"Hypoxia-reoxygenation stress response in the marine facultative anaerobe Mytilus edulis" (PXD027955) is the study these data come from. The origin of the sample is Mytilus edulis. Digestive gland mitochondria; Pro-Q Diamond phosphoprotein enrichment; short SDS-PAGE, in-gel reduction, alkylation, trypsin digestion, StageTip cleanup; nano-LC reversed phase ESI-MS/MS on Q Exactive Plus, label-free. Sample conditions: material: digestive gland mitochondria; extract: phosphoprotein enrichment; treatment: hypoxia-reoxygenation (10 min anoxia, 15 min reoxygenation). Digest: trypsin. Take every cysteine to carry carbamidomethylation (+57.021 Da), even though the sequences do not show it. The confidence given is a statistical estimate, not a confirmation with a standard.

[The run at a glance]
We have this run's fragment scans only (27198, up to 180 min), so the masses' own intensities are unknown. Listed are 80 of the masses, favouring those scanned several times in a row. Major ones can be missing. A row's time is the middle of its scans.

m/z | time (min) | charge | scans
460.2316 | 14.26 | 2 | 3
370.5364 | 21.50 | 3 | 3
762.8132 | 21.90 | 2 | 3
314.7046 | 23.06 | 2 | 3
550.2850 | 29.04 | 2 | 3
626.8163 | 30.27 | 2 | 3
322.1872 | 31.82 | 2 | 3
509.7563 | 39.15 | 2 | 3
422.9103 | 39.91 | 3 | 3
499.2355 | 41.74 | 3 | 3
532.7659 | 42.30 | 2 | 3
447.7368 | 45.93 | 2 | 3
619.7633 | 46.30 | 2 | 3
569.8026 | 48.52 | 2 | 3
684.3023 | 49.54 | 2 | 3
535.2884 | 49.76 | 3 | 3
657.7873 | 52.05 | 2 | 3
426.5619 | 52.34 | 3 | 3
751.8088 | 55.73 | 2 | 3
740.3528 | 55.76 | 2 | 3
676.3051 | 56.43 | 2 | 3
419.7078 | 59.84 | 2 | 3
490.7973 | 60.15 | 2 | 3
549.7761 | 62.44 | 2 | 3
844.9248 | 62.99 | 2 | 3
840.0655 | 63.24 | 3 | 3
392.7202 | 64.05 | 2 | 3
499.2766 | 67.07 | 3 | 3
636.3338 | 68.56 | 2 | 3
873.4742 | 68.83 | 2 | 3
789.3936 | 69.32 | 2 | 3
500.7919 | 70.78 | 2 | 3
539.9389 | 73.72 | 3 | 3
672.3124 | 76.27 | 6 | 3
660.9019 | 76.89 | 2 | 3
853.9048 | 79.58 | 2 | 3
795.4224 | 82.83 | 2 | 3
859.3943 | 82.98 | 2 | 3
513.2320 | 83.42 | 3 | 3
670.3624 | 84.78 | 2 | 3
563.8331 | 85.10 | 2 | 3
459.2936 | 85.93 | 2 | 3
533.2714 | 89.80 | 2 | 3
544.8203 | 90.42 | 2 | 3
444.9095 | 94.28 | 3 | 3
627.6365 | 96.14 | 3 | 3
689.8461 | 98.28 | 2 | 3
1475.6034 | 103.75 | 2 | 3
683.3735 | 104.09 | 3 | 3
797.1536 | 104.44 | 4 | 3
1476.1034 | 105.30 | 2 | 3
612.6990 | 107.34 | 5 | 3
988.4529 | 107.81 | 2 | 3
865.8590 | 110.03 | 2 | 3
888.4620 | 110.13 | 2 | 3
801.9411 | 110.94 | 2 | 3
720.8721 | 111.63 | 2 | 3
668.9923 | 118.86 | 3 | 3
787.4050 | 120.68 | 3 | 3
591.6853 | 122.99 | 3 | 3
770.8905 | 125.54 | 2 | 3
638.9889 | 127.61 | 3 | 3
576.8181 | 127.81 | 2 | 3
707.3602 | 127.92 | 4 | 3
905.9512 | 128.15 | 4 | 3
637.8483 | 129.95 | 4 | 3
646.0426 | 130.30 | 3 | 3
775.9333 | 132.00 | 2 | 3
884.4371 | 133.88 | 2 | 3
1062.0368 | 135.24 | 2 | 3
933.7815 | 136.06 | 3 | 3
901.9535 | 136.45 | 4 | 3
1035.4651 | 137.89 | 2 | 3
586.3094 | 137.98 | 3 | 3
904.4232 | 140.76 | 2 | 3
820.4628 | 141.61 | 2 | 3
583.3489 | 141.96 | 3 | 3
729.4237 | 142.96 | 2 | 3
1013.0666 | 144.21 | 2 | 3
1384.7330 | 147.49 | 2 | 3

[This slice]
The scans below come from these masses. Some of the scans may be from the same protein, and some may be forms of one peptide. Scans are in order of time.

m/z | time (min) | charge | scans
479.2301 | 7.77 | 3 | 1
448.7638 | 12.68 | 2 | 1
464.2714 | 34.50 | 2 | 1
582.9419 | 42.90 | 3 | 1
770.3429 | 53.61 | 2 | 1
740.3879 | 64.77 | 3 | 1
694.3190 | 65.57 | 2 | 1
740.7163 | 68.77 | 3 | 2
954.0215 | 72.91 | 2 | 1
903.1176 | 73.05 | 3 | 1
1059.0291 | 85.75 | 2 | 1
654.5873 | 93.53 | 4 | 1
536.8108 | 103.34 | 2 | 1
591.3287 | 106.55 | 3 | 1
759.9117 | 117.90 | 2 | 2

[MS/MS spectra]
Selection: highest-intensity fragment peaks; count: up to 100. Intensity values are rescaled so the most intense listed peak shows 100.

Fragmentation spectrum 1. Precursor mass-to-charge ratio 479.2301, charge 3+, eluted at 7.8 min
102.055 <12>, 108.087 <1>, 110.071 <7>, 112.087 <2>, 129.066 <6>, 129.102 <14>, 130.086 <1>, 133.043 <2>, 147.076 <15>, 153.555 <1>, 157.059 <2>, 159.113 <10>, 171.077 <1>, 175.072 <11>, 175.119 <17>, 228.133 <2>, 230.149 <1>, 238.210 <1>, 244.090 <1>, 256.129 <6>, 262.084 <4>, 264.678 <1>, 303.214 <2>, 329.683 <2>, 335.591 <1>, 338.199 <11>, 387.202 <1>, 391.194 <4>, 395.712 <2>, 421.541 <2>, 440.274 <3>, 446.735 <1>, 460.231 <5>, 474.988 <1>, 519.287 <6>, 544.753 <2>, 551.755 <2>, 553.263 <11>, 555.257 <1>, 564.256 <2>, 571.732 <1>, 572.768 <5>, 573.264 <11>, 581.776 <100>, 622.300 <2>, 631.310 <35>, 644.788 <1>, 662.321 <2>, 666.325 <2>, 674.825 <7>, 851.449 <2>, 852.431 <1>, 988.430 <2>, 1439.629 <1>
Ions assigned: 102.055: immonium E; 112.087: immonium R-NH3; 147.076: a2; 157.059: b2-H2O; 175.072: b2; 175.119: y1; 244.090: int. GGE; 256.129: b3-H2O; 329.683: y5-NH3++; 338.199: y5++; 387.202: y6-NH3++; 391.194: y3; 395.712: y6++; 460.231: y7++; 519.287: y4; 544.753: y9-NH3++; 553.263: y9++; 572.768: y10-H2O++; 573.264: y10-NH3++; 581.776: y10++; 622.300: y11-H2O++; 631.310: y11++; 674.825: y12++
Peptide: SSVGGEEDRKSER (99%)
Protein: SLC9A3R1 (MEDL_3036, A0A8S3PUB7)

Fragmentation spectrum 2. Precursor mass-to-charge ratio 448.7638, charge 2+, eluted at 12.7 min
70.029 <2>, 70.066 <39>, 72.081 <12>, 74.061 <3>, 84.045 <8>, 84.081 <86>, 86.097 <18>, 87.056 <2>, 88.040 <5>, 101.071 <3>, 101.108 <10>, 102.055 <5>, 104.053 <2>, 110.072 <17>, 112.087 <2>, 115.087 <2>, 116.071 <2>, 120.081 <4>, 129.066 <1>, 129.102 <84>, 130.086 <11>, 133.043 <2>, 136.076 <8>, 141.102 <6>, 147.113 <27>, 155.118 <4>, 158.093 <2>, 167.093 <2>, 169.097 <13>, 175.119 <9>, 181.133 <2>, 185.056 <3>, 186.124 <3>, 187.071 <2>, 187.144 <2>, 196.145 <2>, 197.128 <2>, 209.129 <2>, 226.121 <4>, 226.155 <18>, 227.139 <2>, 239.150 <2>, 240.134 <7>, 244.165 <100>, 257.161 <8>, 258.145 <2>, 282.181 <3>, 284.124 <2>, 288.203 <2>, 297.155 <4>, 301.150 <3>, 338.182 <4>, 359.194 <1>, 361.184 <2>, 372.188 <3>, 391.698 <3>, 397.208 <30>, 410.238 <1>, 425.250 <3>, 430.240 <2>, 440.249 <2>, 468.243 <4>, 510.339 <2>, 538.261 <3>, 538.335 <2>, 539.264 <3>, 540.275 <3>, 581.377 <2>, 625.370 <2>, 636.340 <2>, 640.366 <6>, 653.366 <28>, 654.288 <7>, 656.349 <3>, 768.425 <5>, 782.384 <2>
Ions assigned: 70.066: immonium P; 84.081: immonium K-NH3; 86.097: immonium L/I; 88.040: immonium D; 101.071: int. GA-CO; 101.108: a1; 129.066: int. GA; 129.102: y1-H2O; 130.086: y1-NH3; 147.113: y1; 169.097: b2-NH3; 186.124: b2; 226.121: int. GAP; 226.155: y2-H2O; 227.139: y2-NH3; 239.150: b3-H2O; 240.134: b3-NH3; 244.165: y2; 257.161: b3; 282.181: int. PAI; 297.155: int. GAPA; 359.194: y3; 397.208: int. PAID; 425.250: b5; 440.249: precursor-NH3++; 510.339: a6; 538.335: b6; 625.370: a7; 636.340: b7-NH3; 640.366: y6; 653.366: b7; 768.425: y8
Peptide: KGAPAIDPK (99%)
Protein: DNAI1 (MEDL_55957, A0A8S3UJ48)

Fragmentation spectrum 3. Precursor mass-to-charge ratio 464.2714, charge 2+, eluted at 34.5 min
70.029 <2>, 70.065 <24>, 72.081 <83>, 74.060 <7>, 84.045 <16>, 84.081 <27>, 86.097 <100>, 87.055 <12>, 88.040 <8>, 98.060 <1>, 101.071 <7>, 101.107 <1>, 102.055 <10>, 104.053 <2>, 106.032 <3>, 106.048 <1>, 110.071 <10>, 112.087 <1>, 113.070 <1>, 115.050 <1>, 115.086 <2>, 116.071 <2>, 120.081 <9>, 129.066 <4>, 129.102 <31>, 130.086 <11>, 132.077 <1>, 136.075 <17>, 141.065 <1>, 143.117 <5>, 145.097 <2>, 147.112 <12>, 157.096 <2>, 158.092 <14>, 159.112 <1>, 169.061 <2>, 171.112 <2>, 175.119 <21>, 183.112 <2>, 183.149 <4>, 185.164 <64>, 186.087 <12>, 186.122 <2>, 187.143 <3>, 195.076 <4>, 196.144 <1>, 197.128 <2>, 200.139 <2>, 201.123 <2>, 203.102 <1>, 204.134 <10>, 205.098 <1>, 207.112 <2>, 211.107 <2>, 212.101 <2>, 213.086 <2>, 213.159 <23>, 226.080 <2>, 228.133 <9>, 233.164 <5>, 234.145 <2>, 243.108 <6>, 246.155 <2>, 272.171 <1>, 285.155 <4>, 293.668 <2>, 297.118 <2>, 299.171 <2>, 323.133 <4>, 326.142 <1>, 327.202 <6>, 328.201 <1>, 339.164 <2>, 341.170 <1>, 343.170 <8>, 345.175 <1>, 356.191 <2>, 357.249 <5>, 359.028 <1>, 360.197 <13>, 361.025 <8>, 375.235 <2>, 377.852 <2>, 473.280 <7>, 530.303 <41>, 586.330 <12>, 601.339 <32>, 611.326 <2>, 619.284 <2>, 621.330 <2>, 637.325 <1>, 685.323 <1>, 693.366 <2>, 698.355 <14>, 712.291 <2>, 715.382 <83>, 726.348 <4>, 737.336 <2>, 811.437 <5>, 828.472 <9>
Ions assigned: 72.081: immonium V; 86.097: immonium L/I; 87.055: immonium N; 101.071: int. AG-CO; 112.087: immonium R-NH3; 129.066: int. AG; 143.117: int. GI-CO; 158.092: y1-NH3; 171.112: int. GI; 175.119: y1; 185.164: a2; 186.087: int. NA; 200.139: int. LN-CO; 213.159: b2; 228.133: int. LN; 243.108: int. NAG; 246.155: y2; 285.155: int. GIN; 299.171: int. LNA; 327.202: b3; 343.170: y3-NH3; 356.191: int. LNAG; 360.197: y3; 473.280: y4; 530.303: y5; 601.339: y6; 698.355: y7-NH3; 715.382: y7; 811.437: y8-NH3; 828.472: y8
Peptide: VLNAGINAR (99%)
Protein: Apolipoprotein D (MEDL_36744, A0A8S3SRF1)

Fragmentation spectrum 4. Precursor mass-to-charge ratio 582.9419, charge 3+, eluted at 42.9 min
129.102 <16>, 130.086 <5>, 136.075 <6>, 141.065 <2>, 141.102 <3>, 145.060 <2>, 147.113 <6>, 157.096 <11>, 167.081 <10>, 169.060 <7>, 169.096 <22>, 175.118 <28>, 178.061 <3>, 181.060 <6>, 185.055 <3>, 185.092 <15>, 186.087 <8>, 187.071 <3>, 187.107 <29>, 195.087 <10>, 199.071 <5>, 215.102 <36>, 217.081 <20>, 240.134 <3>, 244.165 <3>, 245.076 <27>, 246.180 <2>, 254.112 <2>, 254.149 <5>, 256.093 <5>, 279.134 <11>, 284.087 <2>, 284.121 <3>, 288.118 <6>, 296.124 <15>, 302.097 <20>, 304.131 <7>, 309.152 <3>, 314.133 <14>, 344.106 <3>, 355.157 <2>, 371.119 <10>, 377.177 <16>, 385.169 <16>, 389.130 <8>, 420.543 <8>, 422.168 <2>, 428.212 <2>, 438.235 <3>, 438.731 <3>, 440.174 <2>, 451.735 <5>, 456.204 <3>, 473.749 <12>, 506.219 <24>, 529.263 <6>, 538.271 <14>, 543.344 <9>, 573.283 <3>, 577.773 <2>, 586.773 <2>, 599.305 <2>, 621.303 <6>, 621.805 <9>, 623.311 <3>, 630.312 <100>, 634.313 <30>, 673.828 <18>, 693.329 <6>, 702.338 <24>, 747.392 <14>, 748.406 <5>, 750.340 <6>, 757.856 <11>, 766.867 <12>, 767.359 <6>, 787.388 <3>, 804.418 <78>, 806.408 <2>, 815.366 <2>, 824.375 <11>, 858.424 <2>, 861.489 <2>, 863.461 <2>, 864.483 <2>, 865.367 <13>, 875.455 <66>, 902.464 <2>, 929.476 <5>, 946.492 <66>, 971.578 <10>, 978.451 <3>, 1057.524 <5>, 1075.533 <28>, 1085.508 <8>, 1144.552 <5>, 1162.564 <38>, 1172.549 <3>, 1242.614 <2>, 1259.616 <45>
Ions assigned: 145.060: int. GS; 157.096: int. SP-CO; 167.081: int. SP-H2O; 169.060: int. EG-H2O; 175.118: y1; 185.092: int. SP; 187.071: int. EG; 187.107: a2; 199.071: int. SE-H2O; 215.102: b2; 217.081: int. SE; 245.076: int. DE; 284.087: int. DEG-H2O; 288.118: int. SEA; 296.124: int. PSE-H2O; 302.097: int. DEG; 314.133: int. PSE; 377.177: y3; 385.169: int. PSEA; 389.130: int. DEGS; 438.235: y8++; 456.204: int. PSEAA; 473.749: y9++; 506.219: y4; 529.263: y10-H2O++; 538.271: y10++; 621.303: b13++; 621.805: y12-NH3++; 630.312: y12++; 634.313: y5; 673.828: y13++; 693.329: y14-H2O++; 702.338: y14++; 747.392: y6; 757.856: y15-H2O++; 766.867: y15++; 787.388: y7-NH3; 804.418: y7; 815.366: y16-H2O++; 824.375: y16++; 858.424: y8-NH3; 875.455: y8; 946.492: y9; 1057.524: y10-H2O; 1075.533: y10; 1144.552: y11-H2O; 1162.564: y11; 1259.616: y12
Peptide: VDEGSPSEAAGLKESDR (99%)
Protein: SLC9A3R1 (MEDL_3036, A0A8S3PUB7)

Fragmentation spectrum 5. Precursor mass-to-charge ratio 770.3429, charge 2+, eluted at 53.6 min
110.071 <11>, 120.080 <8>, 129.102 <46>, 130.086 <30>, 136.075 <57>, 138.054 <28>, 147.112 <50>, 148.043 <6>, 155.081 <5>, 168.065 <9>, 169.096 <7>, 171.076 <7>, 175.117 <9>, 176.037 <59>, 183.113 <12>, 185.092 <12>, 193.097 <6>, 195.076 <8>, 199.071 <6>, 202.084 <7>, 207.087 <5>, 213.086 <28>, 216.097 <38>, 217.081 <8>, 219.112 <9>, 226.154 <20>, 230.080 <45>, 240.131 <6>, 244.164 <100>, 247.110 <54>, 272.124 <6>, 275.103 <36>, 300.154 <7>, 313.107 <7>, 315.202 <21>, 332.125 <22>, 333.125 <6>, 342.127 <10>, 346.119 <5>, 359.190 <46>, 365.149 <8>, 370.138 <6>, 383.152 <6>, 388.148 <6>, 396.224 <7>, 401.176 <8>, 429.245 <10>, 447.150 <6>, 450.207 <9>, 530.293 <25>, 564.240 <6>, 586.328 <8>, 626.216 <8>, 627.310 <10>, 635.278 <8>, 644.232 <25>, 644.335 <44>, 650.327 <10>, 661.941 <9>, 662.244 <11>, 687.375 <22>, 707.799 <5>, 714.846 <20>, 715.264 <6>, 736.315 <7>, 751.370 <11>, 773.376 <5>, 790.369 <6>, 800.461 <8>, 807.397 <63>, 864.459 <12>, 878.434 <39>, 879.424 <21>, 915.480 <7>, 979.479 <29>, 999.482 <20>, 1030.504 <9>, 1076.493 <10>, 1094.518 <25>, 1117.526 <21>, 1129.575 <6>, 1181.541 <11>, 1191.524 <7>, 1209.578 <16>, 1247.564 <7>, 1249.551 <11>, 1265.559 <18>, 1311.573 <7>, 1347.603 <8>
Ions assigned: nothing assigned
Peptide: not identified

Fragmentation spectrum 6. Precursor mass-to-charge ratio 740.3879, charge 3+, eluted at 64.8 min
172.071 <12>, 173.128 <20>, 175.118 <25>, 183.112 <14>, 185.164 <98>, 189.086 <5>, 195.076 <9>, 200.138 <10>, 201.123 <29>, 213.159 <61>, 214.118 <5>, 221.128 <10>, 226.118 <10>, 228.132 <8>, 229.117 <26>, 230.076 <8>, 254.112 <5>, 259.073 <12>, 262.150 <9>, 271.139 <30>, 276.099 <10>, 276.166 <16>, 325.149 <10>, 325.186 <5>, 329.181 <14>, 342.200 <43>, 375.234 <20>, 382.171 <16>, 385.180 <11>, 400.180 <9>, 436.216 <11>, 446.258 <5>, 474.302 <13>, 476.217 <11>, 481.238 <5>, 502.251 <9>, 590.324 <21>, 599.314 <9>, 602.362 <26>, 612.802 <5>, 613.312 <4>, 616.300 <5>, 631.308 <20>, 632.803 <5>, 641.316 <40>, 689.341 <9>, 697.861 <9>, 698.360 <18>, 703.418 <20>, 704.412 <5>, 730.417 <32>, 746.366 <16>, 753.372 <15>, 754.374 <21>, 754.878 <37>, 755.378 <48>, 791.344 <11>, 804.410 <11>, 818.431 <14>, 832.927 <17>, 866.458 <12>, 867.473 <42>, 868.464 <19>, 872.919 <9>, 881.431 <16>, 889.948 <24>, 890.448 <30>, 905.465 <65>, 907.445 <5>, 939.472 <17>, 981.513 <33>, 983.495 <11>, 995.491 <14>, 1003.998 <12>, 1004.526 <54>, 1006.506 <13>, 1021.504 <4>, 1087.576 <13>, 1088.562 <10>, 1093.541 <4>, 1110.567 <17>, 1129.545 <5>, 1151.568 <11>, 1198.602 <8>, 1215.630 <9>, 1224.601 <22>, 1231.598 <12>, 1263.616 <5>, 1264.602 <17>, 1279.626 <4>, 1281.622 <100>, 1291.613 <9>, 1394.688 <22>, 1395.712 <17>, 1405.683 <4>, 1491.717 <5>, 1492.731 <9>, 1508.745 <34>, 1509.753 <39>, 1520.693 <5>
Ions assigned: 172.071: int. NG; 173.128: int. VT-CO; 175.118: y1; 183.112: int. VT-H2O; 185.164: a2; 200.138: int. NI-CO; 201.123: int. VT; 213.159: b2; 214.118: int. VN; 228.132: int. NI; 229.117: int. VE; 271.139: int. VNG; 276.166: y2; 342.200: b3; 375.234: y3; 385.180: int. NGVN; 400.180: int. EVNG; 474.302: y4; 602.362: y5; 612.802: y10++; 632.803: y11-NH3++; 641.316: y11++; 689.341: y12-NH3++; 697.861: y12++; 730.417: y6; 746.366: y13-NH3++; 754.878: y13++; 755.378: y13++ isotope; 804.410: y14++; 832.927: y15++; 867.473: y7; 881.431: y16-NH3++; 889.948: y16++; 890.448: y16++ isotope; 939.472: y17++; 981.513: y8; 995.491: y18-NH3++; 1003.998: y18++; 1093.541: y9-NH3; 1110.567: y9; 1224.601: y10; 1263.616: y11-H2O; 1264.602: y11-NH3; 1281.622: y11; 1394.688: y12; 1491.717: y13-NH3; 1508.745: y13; 1509.753: y13 isotope
Peptide: IVEVNGVNIGNENHQQVVTR (99%)
Protein: SLC9A3R1 (MEDL_3036, A0A8S3PUB7)

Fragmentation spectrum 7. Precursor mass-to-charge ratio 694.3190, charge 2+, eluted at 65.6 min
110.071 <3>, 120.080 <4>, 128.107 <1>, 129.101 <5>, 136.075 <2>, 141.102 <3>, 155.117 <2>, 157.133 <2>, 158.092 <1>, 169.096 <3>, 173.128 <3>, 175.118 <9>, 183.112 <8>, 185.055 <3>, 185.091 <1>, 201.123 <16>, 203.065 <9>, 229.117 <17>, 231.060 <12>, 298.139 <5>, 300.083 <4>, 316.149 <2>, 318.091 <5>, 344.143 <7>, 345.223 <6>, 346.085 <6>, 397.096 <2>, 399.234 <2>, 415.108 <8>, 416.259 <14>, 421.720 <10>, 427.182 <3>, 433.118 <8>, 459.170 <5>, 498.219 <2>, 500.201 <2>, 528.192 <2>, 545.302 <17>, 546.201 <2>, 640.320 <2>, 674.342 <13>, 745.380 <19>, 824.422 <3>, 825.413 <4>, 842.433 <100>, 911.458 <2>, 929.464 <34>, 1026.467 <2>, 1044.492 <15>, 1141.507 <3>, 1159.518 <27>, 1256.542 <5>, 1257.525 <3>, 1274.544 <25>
Ions assigned: 141.102: int. PA-CO; 158.092: y1-NH3; 169.096: int. PA; 175.118: y1; 185.055: int. DS-H2O; 185.091: int. SP; 201.123: a2; 203.065: int. DS; 229.117: b2; 231.060: int. DD; 298.139: int. PAE; 300.083: int. DDS-H2O; 316.149: a3; 318.091: int. DDS; 344.143: b3; 345.223: y3; 346.085: int. DDD; 399.234: y4-NH3; 416.259: y4; 421.720: y8++; 427.182: int. PAEE; 433.118: int. DDDS; 459.170: b4; 498.219: int. PAEEA; 528.192: b5-H2O; 545.302: y5; 546.201: b5; 674.342: y6; 745.380: y7; 824.422: y8-H2O; 825.413: y8-NH3; 842.433: y8; 911.458: y9-H2O; 929.464: y9; 1044.492: y10; 1141.507: y11-H2O; 1159.518: y11; 1256.542: y12-H2O; 1257.525: y12-NH3; 1274.544: y12
Peptide: IDDDSPAEEAGLR (99%)
Protein: SLC9A3R1 (MEDL_3036, A0A8S3PUB7)

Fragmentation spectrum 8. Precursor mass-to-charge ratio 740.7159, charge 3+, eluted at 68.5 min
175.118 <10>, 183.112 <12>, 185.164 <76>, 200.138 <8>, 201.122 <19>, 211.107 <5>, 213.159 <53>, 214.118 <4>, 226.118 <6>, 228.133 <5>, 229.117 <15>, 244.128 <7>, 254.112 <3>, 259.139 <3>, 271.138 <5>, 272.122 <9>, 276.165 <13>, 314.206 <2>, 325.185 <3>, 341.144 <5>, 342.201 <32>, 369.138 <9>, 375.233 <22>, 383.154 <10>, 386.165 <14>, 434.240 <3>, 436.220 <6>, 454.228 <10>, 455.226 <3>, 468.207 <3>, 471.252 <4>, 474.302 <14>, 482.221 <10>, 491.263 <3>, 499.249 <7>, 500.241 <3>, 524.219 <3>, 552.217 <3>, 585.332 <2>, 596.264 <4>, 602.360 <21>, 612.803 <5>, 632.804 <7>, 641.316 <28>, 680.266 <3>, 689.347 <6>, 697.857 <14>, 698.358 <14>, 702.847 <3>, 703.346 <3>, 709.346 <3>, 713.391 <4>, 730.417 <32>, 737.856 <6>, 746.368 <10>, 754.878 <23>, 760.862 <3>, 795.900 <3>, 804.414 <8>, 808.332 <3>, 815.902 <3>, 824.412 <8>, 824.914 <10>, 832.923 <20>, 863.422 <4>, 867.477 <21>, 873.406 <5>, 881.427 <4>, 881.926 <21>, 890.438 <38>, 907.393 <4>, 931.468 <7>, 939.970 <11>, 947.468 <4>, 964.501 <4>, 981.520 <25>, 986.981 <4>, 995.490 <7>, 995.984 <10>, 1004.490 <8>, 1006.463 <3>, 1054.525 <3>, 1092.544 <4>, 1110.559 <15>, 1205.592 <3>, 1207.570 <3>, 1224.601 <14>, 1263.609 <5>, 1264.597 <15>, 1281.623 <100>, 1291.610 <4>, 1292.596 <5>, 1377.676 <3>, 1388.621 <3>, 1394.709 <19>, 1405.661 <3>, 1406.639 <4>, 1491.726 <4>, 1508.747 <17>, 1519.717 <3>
Relative to scan 6, this peptide measures about 0.98 Da heavier. The peaks in common include scan 6's y11, y11++, y12, y12++, y13, y13++, y14++ and y15++. Shifted by that mass, divided by the ion's charge: that scan's y16++ to 890.438, y17++ to 939.970, y18++ to 1004.490.
Ions assigned: 175.118: y1; 183.112: int. VT-H2O; 185.164: a2; 200.138: int. NI-CO; 201.122: int. VT; 211.107: int. VE-H2O; 213.159: b2; 214.118: int. VN; 228.133: int. NI; 229.117: int. VE; 259.139: y2-NH3; 271.138: int. GVN; 272.122: int. VN[+0.9840]G; 276.165: y2; 314.206: a3; 342.201: b3; 375.233: y3; 386.165: int. N[+0.9840]GVN; 434.240: y7++; 474.302: y4; 491.263: y8++; 585.332: y5-NH3; 602.360: y5; 612.803: y10++; 632.804: y11-NH3++; 641.316: y11++; 689.347: y12-NH3++; 697.857: y12++; 698.358: y12++ isotope; 713.391: y6-NH3; 730.417: y6; 746.368: y13-NH3++; 754.878: y13++; 795.900: y14-NH3++; 804.414: y14++; 824.412: y15-NH3++; 824.914: y15-NH3++ isotope; 832.923: y15++; 867.477: y7; 881.427: y16-H2O++; 881.926: y16-NH3++; 890.438: y16++; 939.970: y17++; 981.520: y8; 995.490: y18-H2O++; 995.984: y18-NH3++; 1004.490: y18++; 1092.544: y9-H2O; 1110.559: precursor++; 1207.570: y10-NH3; 1224.601: y10; 1263.609: y11-H2O; 1264.597: y11-NH3; 1281.623: y11; 1377.676: y12-NH3; 1394.709: y12; 1491.726: y13-NH3; 1508.747: y13
Peptide: IVEVN[+0.9840]GVNIGNENHQQVVTR (99%)
Protein: SLC9A3R1 (MEDL_3036, A0A8S3PUB7)

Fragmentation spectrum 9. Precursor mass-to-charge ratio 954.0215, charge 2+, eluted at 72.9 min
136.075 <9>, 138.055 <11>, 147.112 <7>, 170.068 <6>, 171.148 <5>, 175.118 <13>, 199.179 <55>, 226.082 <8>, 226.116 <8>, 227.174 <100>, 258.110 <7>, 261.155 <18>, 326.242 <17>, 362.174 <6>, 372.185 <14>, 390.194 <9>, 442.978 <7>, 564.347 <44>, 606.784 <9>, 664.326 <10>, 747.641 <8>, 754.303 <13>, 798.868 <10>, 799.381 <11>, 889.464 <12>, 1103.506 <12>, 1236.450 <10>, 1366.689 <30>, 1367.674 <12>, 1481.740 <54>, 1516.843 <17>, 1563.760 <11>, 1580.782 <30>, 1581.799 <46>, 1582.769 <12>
Ions assigned: 136.075: immonium Y; 147.112: y1; 199.179: a2; 227.174: b2; 261.155: y2; 326.242: b3; 372.185: y3-H2O; 390.194: y3; 664.326: y5-NH3; 1366.689: y11; 1516.843: b13; 1563.760: y13-NH3; 1580.782: y13
Peptide: LLVVDAETDRIYKENK as its M+1 isotope (90%)
Protein: SLC9A3R1 (MEDL_3036, A0A8S3PUB7)

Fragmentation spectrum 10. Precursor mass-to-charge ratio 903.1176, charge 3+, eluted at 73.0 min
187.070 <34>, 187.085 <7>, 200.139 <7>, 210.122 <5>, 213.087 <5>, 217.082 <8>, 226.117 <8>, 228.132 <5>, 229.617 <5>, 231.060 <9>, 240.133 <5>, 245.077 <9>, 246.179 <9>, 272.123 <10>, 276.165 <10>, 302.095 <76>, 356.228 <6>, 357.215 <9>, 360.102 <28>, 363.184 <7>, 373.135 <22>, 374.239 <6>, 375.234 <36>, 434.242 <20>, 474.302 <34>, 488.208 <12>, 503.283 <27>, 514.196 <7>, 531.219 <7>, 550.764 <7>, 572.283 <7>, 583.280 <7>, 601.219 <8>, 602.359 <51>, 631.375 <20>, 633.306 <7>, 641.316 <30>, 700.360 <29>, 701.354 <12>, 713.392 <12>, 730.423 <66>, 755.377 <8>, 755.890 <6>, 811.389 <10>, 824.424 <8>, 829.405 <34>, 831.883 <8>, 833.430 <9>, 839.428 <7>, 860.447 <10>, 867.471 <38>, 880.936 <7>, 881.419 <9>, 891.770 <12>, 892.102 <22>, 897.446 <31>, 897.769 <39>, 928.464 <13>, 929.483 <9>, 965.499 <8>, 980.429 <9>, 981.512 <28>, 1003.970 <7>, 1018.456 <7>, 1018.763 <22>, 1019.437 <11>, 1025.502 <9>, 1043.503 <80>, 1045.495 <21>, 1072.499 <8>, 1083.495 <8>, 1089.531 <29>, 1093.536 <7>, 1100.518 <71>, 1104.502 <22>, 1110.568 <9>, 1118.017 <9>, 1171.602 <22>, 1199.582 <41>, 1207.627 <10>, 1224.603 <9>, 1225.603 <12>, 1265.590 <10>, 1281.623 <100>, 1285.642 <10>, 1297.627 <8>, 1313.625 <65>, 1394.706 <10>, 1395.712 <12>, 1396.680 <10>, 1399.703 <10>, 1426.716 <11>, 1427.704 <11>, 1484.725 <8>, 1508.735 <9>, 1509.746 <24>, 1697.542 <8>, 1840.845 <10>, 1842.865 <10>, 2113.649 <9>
Compared with scan 8, the neutral mass is about 487.21 Da heavier. The peaks in common include scan 8's y7, y7++, y8, y10, y11, y11++, y12 and y13. Moved by the same mass: scan 8's b2 to 700.360 (b6 here), b3 to 829.405 (b7 here).
Ions assigned: 200.139: int. NI-CO; 217.082: b2; 228.132: int. NI; 272.123: int. VN[+0.9840]G; 276.165: y2; 375.234: y3; 434.242: y7++; 474.302: y4; 488.208: b4; 550.764: b10++; 583.280: b5-H2O; 602.359: y5; 641.316: y11++; 700.360: b6; 713.392: y6-NH3; 730.423: y6; 811.389: b7-H2O; 829.405: b7; 867.471: y7; 881.419: y16-H2O++; 897.446: precursor-NH3+++; 928.464: b8; 981.512: y8; 1025.502: b9-H2O; 1043.503: b9; 1083.495: b10-NH3; 1093.536: y9-NH3; 1100.518: b10; 1110.568: y9; 1199.582: b11; 1224.603: y10; 1225.603: y10 isotope; 1281.623: y11; 1313.625: b12; 1394.706: y12; 1395.712: y12 isotope; 1426.716: b13; 1508.735: y13; 1840.845: b17
Peptide: ESDRIVEVN[+0.9840]GVNIGNENHQQVVTR (99%)
Protein: SLC9A3R1 (MEDL_3036, A0A8S3PUB7)

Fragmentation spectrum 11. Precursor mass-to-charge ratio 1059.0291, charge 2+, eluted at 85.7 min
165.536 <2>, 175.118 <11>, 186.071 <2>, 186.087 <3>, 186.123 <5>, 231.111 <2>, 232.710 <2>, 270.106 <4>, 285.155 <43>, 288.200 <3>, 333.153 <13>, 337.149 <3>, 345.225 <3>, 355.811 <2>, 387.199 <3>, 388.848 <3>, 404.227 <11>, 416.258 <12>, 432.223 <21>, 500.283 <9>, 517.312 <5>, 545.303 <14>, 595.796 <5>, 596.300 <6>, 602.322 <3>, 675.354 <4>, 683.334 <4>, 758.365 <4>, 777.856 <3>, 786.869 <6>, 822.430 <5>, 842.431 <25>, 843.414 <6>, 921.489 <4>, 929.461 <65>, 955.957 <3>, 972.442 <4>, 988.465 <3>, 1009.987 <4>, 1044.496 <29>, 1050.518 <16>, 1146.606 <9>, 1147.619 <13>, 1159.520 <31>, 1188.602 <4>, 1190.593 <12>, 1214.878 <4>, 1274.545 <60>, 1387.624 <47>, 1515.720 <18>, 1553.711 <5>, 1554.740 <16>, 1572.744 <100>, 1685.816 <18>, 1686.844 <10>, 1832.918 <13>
Against scan 7, this peptide measures about 729.42 Da heavier. Shared peaks include that scan's y1, y3, y4, y8, y9, y10, y11 and y12. Moved by the same mass: scan 7's b4 to 1188.602 (b11 here).
Ions assigned: 175.118: y1; 186.087: int. GQ; 186.123: int. GK; 285.155: b3; 288.200: y2; 333.153: int. GQF; 345.225: y3; 404.227: a4; 416.258: y4; 432.223: b4; 517.312: a5; 545.303: b5; 602.322: b6; 758.365: y14++; 777.856: b15-H2O++; 786.869: b15++; 842.431: y8; 843.414: y16++; 929.461: y9; 1044.496: y10; 1050.518: precursor-NH3++; 1159.520: y11; 1188.602: b11; 1274.545: y12; 1387.624: y13; 1515.720: y14; 1554.740: b15-H2O; 1572.744: b15; 1685.816: y16; 1832.918: y17
Peptide: VGQFIGKIDDDSPAEEAGLR (99%)
Protein: SLC9A3R1 (MEDL_3036, A0A8S3PUB7)

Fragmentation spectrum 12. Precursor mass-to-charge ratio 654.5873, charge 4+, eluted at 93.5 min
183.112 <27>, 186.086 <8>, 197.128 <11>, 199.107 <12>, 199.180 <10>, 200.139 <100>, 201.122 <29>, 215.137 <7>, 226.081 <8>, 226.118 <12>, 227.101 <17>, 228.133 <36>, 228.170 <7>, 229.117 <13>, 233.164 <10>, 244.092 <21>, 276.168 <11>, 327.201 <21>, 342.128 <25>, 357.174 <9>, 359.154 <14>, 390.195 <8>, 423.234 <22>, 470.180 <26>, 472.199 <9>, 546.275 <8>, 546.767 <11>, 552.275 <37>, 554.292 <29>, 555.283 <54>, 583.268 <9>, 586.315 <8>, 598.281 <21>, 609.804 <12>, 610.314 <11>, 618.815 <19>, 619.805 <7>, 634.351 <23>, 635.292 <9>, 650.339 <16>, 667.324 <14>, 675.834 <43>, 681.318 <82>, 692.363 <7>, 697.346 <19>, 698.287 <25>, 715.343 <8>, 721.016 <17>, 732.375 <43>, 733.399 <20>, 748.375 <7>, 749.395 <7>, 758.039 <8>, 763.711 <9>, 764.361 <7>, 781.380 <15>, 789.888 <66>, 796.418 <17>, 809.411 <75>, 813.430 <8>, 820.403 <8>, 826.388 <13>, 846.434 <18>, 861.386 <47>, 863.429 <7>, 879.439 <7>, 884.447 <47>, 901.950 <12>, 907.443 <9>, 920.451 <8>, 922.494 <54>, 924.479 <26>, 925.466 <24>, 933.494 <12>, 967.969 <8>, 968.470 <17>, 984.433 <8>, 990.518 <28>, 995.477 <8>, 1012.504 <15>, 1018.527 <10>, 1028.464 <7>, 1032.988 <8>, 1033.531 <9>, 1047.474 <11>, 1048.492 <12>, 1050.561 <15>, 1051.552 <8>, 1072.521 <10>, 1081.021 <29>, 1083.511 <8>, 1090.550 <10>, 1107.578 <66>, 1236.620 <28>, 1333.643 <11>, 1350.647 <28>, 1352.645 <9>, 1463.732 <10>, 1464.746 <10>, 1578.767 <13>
Ions assigned: 186.086: int. GQ; 199.107: int. PE-CO; 200.139: a2; 201.122: int. LD-CO; 227.101: int. PE; 228.133: b2; 228.170: int. VK; 229.117: int. LD; 244.092: int. DQ; 276.168: y2; 327.201: b3; 342.128: int. PED; 357.174: int. DQL; 390.195: b7-NH3++; 423.234: y3; 472.199: int. DQLD; 552.275: y4; 554.292: y9++; 583.268: int. PEDQL; 609.804: y10-H2O++; 618.815: y10++; 667.324: y11-NH3++; 675.834: y11++; 681.318: y5; 721.016: y18+++; 732.375: y12++; 763.711: y19+++; 781.380: y13-NH3++; 789.888: y13++; 796.418: b7; 809.411: y6; 846.434: y14++; 901.950: y15-NH3++; 907.443: b8-NH3; 922.494: y7; 924.479: b8; 967.969: y16++; 968.470: y16++ isotope; 1033.531: y8-NH3; 1050.561: y8; 1081.021: y18++; 1090.550: y9-NH3; 1107.578: y9; 1236.620: y10; 1333.643: y11-NH3; 1350.647: y11; 1463.732: y12; 1464.746: y12 isotope; 1578.767: y13
Peptide: NLVKPEDQLDLNEGQLKEEFTR (99%)
Protein: DNAI1 (MEDL_55957, A0A8S3UJ48)

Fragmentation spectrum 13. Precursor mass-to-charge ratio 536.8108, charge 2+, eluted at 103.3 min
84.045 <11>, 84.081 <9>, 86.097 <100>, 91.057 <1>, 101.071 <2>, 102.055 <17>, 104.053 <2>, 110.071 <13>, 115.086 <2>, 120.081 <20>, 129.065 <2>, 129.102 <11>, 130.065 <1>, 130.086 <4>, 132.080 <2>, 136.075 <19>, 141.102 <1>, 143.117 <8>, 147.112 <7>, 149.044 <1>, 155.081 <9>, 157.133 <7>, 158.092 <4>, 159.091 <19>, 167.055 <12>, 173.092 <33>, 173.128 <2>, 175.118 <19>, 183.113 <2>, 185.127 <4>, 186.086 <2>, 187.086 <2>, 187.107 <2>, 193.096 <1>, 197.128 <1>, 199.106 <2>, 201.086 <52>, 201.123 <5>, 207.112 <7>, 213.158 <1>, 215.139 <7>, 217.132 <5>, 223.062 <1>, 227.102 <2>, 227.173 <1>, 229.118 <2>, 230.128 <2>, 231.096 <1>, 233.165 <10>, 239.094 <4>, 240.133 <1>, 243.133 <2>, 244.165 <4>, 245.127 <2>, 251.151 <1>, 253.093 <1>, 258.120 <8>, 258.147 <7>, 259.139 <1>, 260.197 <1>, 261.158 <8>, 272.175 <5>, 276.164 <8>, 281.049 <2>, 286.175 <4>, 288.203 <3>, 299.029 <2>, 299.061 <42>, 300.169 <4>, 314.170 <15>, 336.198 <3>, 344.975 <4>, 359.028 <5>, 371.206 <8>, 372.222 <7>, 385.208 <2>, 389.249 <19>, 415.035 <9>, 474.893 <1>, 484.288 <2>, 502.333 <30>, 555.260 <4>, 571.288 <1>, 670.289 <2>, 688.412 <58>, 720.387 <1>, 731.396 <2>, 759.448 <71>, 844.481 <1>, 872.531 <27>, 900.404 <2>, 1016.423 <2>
Ions assigned: 84.045: immonium E-H2O; 86.097: immonium L/I; 102.055: immonium E; 157.133: int. IA-CO; 158.092: y1-NH3; 159.091: immonium W; 173.092: a2; 175.118: y1; 185.127: int. IA; 197.128: int. LT-H2O; 201.086: b2; 215.139: int. LT; 227.173: int. IL; 243.133: int. EI; 259.139: y2-NH3; 272.175: int. WI-CO; 276.164: y2; 286.175: a3; 300.169: int. WI; 314.170: b3; 336.198: y5-NH3++; 371.206: int. IAW; 372.222: y3-NH3; 385.208: b4; 389.249: y3; 484.288: int. IAWI; 502.333: y4; 571.288: b5; 688.412: y5; 759.448: y6; 872.531: y7
Peptide: AEIAWILTR (99%)
Protein: Apolipoprotein D (MEDL_36744, A0A8S3SRF1)

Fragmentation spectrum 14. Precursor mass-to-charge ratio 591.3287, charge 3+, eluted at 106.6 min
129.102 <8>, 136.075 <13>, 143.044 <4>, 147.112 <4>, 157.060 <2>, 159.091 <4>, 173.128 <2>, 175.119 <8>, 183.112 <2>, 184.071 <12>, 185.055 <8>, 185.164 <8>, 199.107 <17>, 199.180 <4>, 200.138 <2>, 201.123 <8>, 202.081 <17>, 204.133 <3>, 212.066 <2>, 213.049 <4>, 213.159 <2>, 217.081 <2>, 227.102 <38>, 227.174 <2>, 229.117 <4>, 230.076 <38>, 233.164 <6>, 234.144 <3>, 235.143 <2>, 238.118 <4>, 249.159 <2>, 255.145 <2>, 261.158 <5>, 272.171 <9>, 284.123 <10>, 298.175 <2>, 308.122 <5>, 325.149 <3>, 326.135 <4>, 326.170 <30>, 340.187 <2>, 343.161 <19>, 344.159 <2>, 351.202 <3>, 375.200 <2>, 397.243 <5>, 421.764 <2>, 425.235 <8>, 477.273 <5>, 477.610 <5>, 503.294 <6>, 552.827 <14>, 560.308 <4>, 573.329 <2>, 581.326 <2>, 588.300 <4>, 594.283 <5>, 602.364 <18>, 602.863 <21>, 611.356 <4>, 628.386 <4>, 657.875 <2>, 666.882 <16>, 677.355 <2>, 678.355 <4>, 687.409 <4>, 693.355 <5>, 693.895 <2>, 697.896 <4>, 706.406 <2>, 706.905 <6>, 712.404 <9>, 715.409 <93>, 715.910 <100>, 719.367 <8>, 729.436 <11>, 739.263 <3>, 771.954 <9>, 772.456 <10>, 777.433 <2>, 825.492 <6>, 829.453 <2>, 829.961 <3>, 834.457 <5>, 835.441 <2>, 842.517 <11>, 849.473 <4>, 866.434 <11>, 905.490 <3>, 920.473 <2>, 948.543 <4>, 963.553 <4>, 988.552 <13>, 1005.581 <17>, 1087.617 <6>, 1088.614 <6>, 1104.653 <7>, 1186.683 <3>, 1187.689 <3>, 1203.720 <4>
Ions assigned: 136.075: immonium Y; 173.128: int. SI-CO; 175.119: y1; 183.112: int. SI-H2O; 199.107: int. PE-CO; 201.123: int. SI; 202.081: a2; 212.066: b2-H2O; 213.049: b2-NH3; 227.102: int. PE; 229.117: int. DL; 230.076: b2; 255.145: y2-NH3; 272.171: y2; 325.149: b3-H2O; 326.135: b3-NH3; 326.170: int. DLP; 340.187: int. LPE; 343.161: b3; 421.764: y7++; 425.235: int. PEVV; 477.273: y12+++; 477.610: y12+++ isotope; 503.294: y8++; 552.827: y9++; 588.300: int. PEVVY; 602.364: y10++; 602.863: y10++ isotope; 611.356: y5-NH3; 628.386: y5; 657.875: y11-H2O++; 666.882: y11++; 706.406: y12-H2O++; 706.905: y12-NH3++; 712.404: y6-NH3; 715.409: y12++; 715.910: y12++ isotope; 729.436: y6; 771.954: y13++; 772.456: y13++ isotope; 825.492: y7-NH3; 842.517: y7; 988.552: y8-NH3; 1005.581: y8; 1087.617: y9-NH3; 1088.614: y9-NH3 isotope; 1104.653: y9; 1186.683: y10-NH3; 1187.689: y10-NH3 isotope; 1203.720: y10
Peptide: NDLPEVVYLTSIRPR (99%)
Protein: SLC9A3R1 (MEDL_3036, A0A8S3PUB7)

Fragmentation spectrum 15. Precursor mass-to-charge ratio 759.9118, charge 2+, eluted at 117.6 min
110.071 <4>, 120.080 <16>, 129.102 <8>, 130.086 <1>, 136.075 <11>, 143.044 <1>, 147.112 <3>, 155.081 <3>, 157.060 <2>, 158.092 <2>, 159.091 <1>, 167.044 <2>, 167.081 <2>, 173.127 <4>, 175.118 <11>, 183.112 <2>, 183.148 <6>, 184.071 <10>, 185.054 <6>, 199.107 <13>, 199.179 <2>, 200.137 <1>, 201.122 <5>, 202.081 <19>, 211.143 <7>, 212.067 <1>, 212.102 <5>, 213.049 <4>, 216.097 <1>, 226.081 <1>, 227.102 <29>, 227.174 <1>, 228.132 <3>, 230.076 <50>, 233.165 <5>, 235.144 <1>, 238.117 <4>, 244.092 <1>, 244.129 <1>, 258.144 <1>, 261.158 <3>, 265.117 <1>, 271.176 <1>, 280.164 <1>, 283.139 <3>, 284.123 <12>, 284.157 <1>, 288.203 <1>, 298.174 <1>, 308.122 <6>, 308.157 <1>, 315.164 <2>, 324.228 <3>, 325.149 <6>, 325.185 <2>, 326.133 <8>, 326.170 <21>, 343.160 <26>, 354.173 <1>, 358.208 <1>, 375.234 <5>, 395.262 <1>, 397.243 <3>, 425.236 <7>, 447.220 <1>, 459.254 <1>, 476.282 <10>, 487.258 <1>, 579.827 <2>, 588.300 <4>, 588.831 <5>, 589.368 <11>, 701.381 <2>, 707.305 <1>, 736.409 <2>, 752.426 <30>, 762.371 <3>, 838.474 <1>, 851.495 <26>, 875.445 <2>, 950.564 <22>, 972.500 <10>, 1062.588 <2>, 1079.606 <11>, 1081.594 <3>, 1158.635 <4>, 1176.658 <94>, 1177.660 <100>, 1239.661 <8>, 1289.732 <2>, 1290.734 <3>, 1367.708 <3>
Relative to scan 14, this peptide measures about 253.16 Da lighter. Recurring here: scan 14's b2, b3 and y1. Moved by the same mass: scan 14's y5 to 375.234 (y3 here), y6 to 476.282 (y4 here), y7 to 589.368 (y5 here), y8 to 752.426 (y6 here), y9 to 851.495 (y7 here).
Ions assigned: 136.075: immonium Y; 158.092: y1-NH3; 173.127: int. SI-CO; 175.118: y1; 183.112: int. SI-H2O; 183.148: int. LP-CO; 199.107: int. PE-CO; 201.122: int. SI; 202.081: a2; 211.143: int. LP; 212.067: b2-H2O; 213.049: b2-NH3; 227.102: int. PE; 230.076: b2; 271.176: y2-NH3; 288.203: y2; 315.164: a3; 325.149: b3-H2O; 326.133: b3-NH3; 326.170: int. DLP; 343.160: b3; 358.208: y3-NH3; 375.234: y3; 425.236: int. PEVV; 459.254: y4-NH3; 476.282: y4; 579.827: y10-H2O++; 588.300: int. PEVVY; 588.831: y10++; 589.368: y5; 701.381: int. PEVVYL; 752.426: y6; 851.495: y7; 950.564: y8; 1062.588: y9-NH3; 1079.606: y9; 1176.658: y10; 1177.660: y10 isotope; 1289.732: y11
Peptide: NDLPEVVYLTSIR (99%)
Protein: SLC9A3R1 (MEDL_3036, A0A8S3PUB7)

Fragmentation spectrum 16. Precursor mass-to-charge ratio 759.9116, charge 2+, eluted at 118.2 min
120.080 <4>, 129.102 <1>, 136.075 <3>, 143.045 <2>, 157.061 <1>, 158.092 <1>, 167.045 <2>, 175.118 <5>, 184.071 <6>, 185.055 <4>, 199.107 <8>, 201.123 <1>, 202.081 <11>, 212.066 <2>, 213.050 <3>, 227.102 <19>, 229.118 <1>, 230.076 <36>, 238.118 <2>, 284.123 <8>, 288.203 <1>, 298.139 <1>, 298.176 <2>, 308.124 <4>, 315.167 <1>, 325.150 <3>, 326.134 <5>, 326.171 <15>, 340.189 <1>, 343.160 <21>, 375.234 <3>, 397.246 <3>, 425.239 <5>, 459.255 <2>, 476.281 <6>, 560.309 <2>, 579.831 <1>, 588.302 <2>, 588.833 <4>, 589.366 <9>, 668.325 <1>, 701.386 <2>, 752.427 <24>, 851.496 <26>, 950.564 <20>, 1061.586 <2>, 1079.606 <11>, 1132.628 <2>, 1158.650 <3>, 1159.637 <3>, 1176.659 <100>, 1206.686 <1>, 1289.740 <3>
Same precursor as scan 15. Recurring here: scan 15's y5, y6, y7, y8, y9, y10, y10++ and y11.
Ions assigned: 136.075: immonium Y; 158.092: y1-NH3; 175.118: y1; 199.107: int. PE-CO; 201.123: int. SI; 202.081: a2; 212.066: b2-H2O; 213.050: b2-NH3; 227.102: int. PE; 229.118: int. DL; 230.076: b2; 288.203: y2; 315.167: a3; 325.150: b3-H2O; 326.134: b3-NH3; 326.171: int. DLP; 343.160: b3; 375.234: y3; 425.239: int. PEVV; 459.255: y4-NH3; 476.281: y4; 579.831: y10-H2O++; 588.302: int. PEVVY; 588.833: y10++; 589.366: y5; 668.325: b6; 701.386: int. PEVVYL; 752.427: y6; 851.496: y7; 950.564: y8; 1061.586: y9-H2O; 1079.606: y9; 1158.650: y10-H2O; 1159.637: y10-NH3; 1176.659: y10; 1289.740: y11
Peptide: NDLPEVVYLTSIR (99%)
Protein: SLC9A3R1 (MEDL_3036, A0A8S3PUB7)

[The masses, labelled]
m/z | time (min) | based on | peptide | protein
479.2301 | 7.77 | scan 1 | SSVGGEEDRKSER | SLC9A3R1 (A0A8S3PUB7)
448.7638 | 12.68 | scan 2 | KGAPAIDPK | DNAI1 (A0A8S3UJ48)
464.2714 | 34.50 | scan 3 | VLNAGINAR | Apolipoprotein D (A0A8S3SRF1)
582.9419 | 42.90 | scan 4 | VDEGSPSEAAGLKESDR | SLC9A3R1 (A0A8S3PUB7)
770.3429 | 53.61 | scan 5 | unknown | -
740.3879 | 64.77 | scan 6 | IVEVNGVNIGNENHQQVVTR | SLC9A3R1 (A0A8S3PUB7)
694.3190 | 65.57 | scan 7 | IDDDSPAEEAGLR | SLC9A3R1 (A0A8S3PUB7)
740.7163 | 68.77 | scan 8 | IVEVN[+0.9840]GVNIGNENHQQVVTR | SLC9A3R1 (A0A8S3PUB7)
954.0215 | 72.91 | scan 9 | LLVVDAETDRIYKENK as its M+1 isotope | SLC9A3R1 (A0A8S3PUB7)
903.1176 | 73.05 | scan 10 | ESDRIVEVN[+0.9840]GVNIGNENHQQVVTR | SLC9A3R1 (A0A8S3PUB7)
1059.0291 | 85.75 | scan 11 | VGQFIGKIDDDSPAEEAGLR | SLC9A3R1 (A0A8S3PUB7)
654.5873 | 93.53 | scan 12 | NLVKPEDQLDLNEGQLKEEFTR | DNAI1 (A0A8S3UJ48)
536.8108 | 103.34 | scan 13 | AEIAWILTR | Apolipoprotein D (A0A8S3SRF1)
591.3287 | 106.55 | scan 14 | NDLPEVVYLTSIRPR | SLC9A3R1 (A0A8S3PUB7)
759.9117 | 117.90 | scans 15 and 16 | NDLPEVVYLTSIR | SLC9A3R1 (A0A8S3PUB7)

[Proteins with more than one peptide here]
- Scans 1, 4, 6, 7, 8, 9, 10, 11, 14, 15 and 16: 9 peptides of SLC9A3R1 (MEDL_3036, A0A8S3PUB7). These scans cover residues 42-78, 88-103, 108-122, 138-150 and 220-239 of its 531 residues.
- Scans 2 and 12: 2 peptides of DNAI1 (MEDL_55957, A0A8S3UJ48). These scans cover residues 66-87 and 696-704 of its 731 residues.
- Scans 3 and 13: 2 peptides of Apolipoprotein D (MEDL_36744, A0A8S3SRF1). These scans cover residues 77-85 and 143-151 of its 192 residues.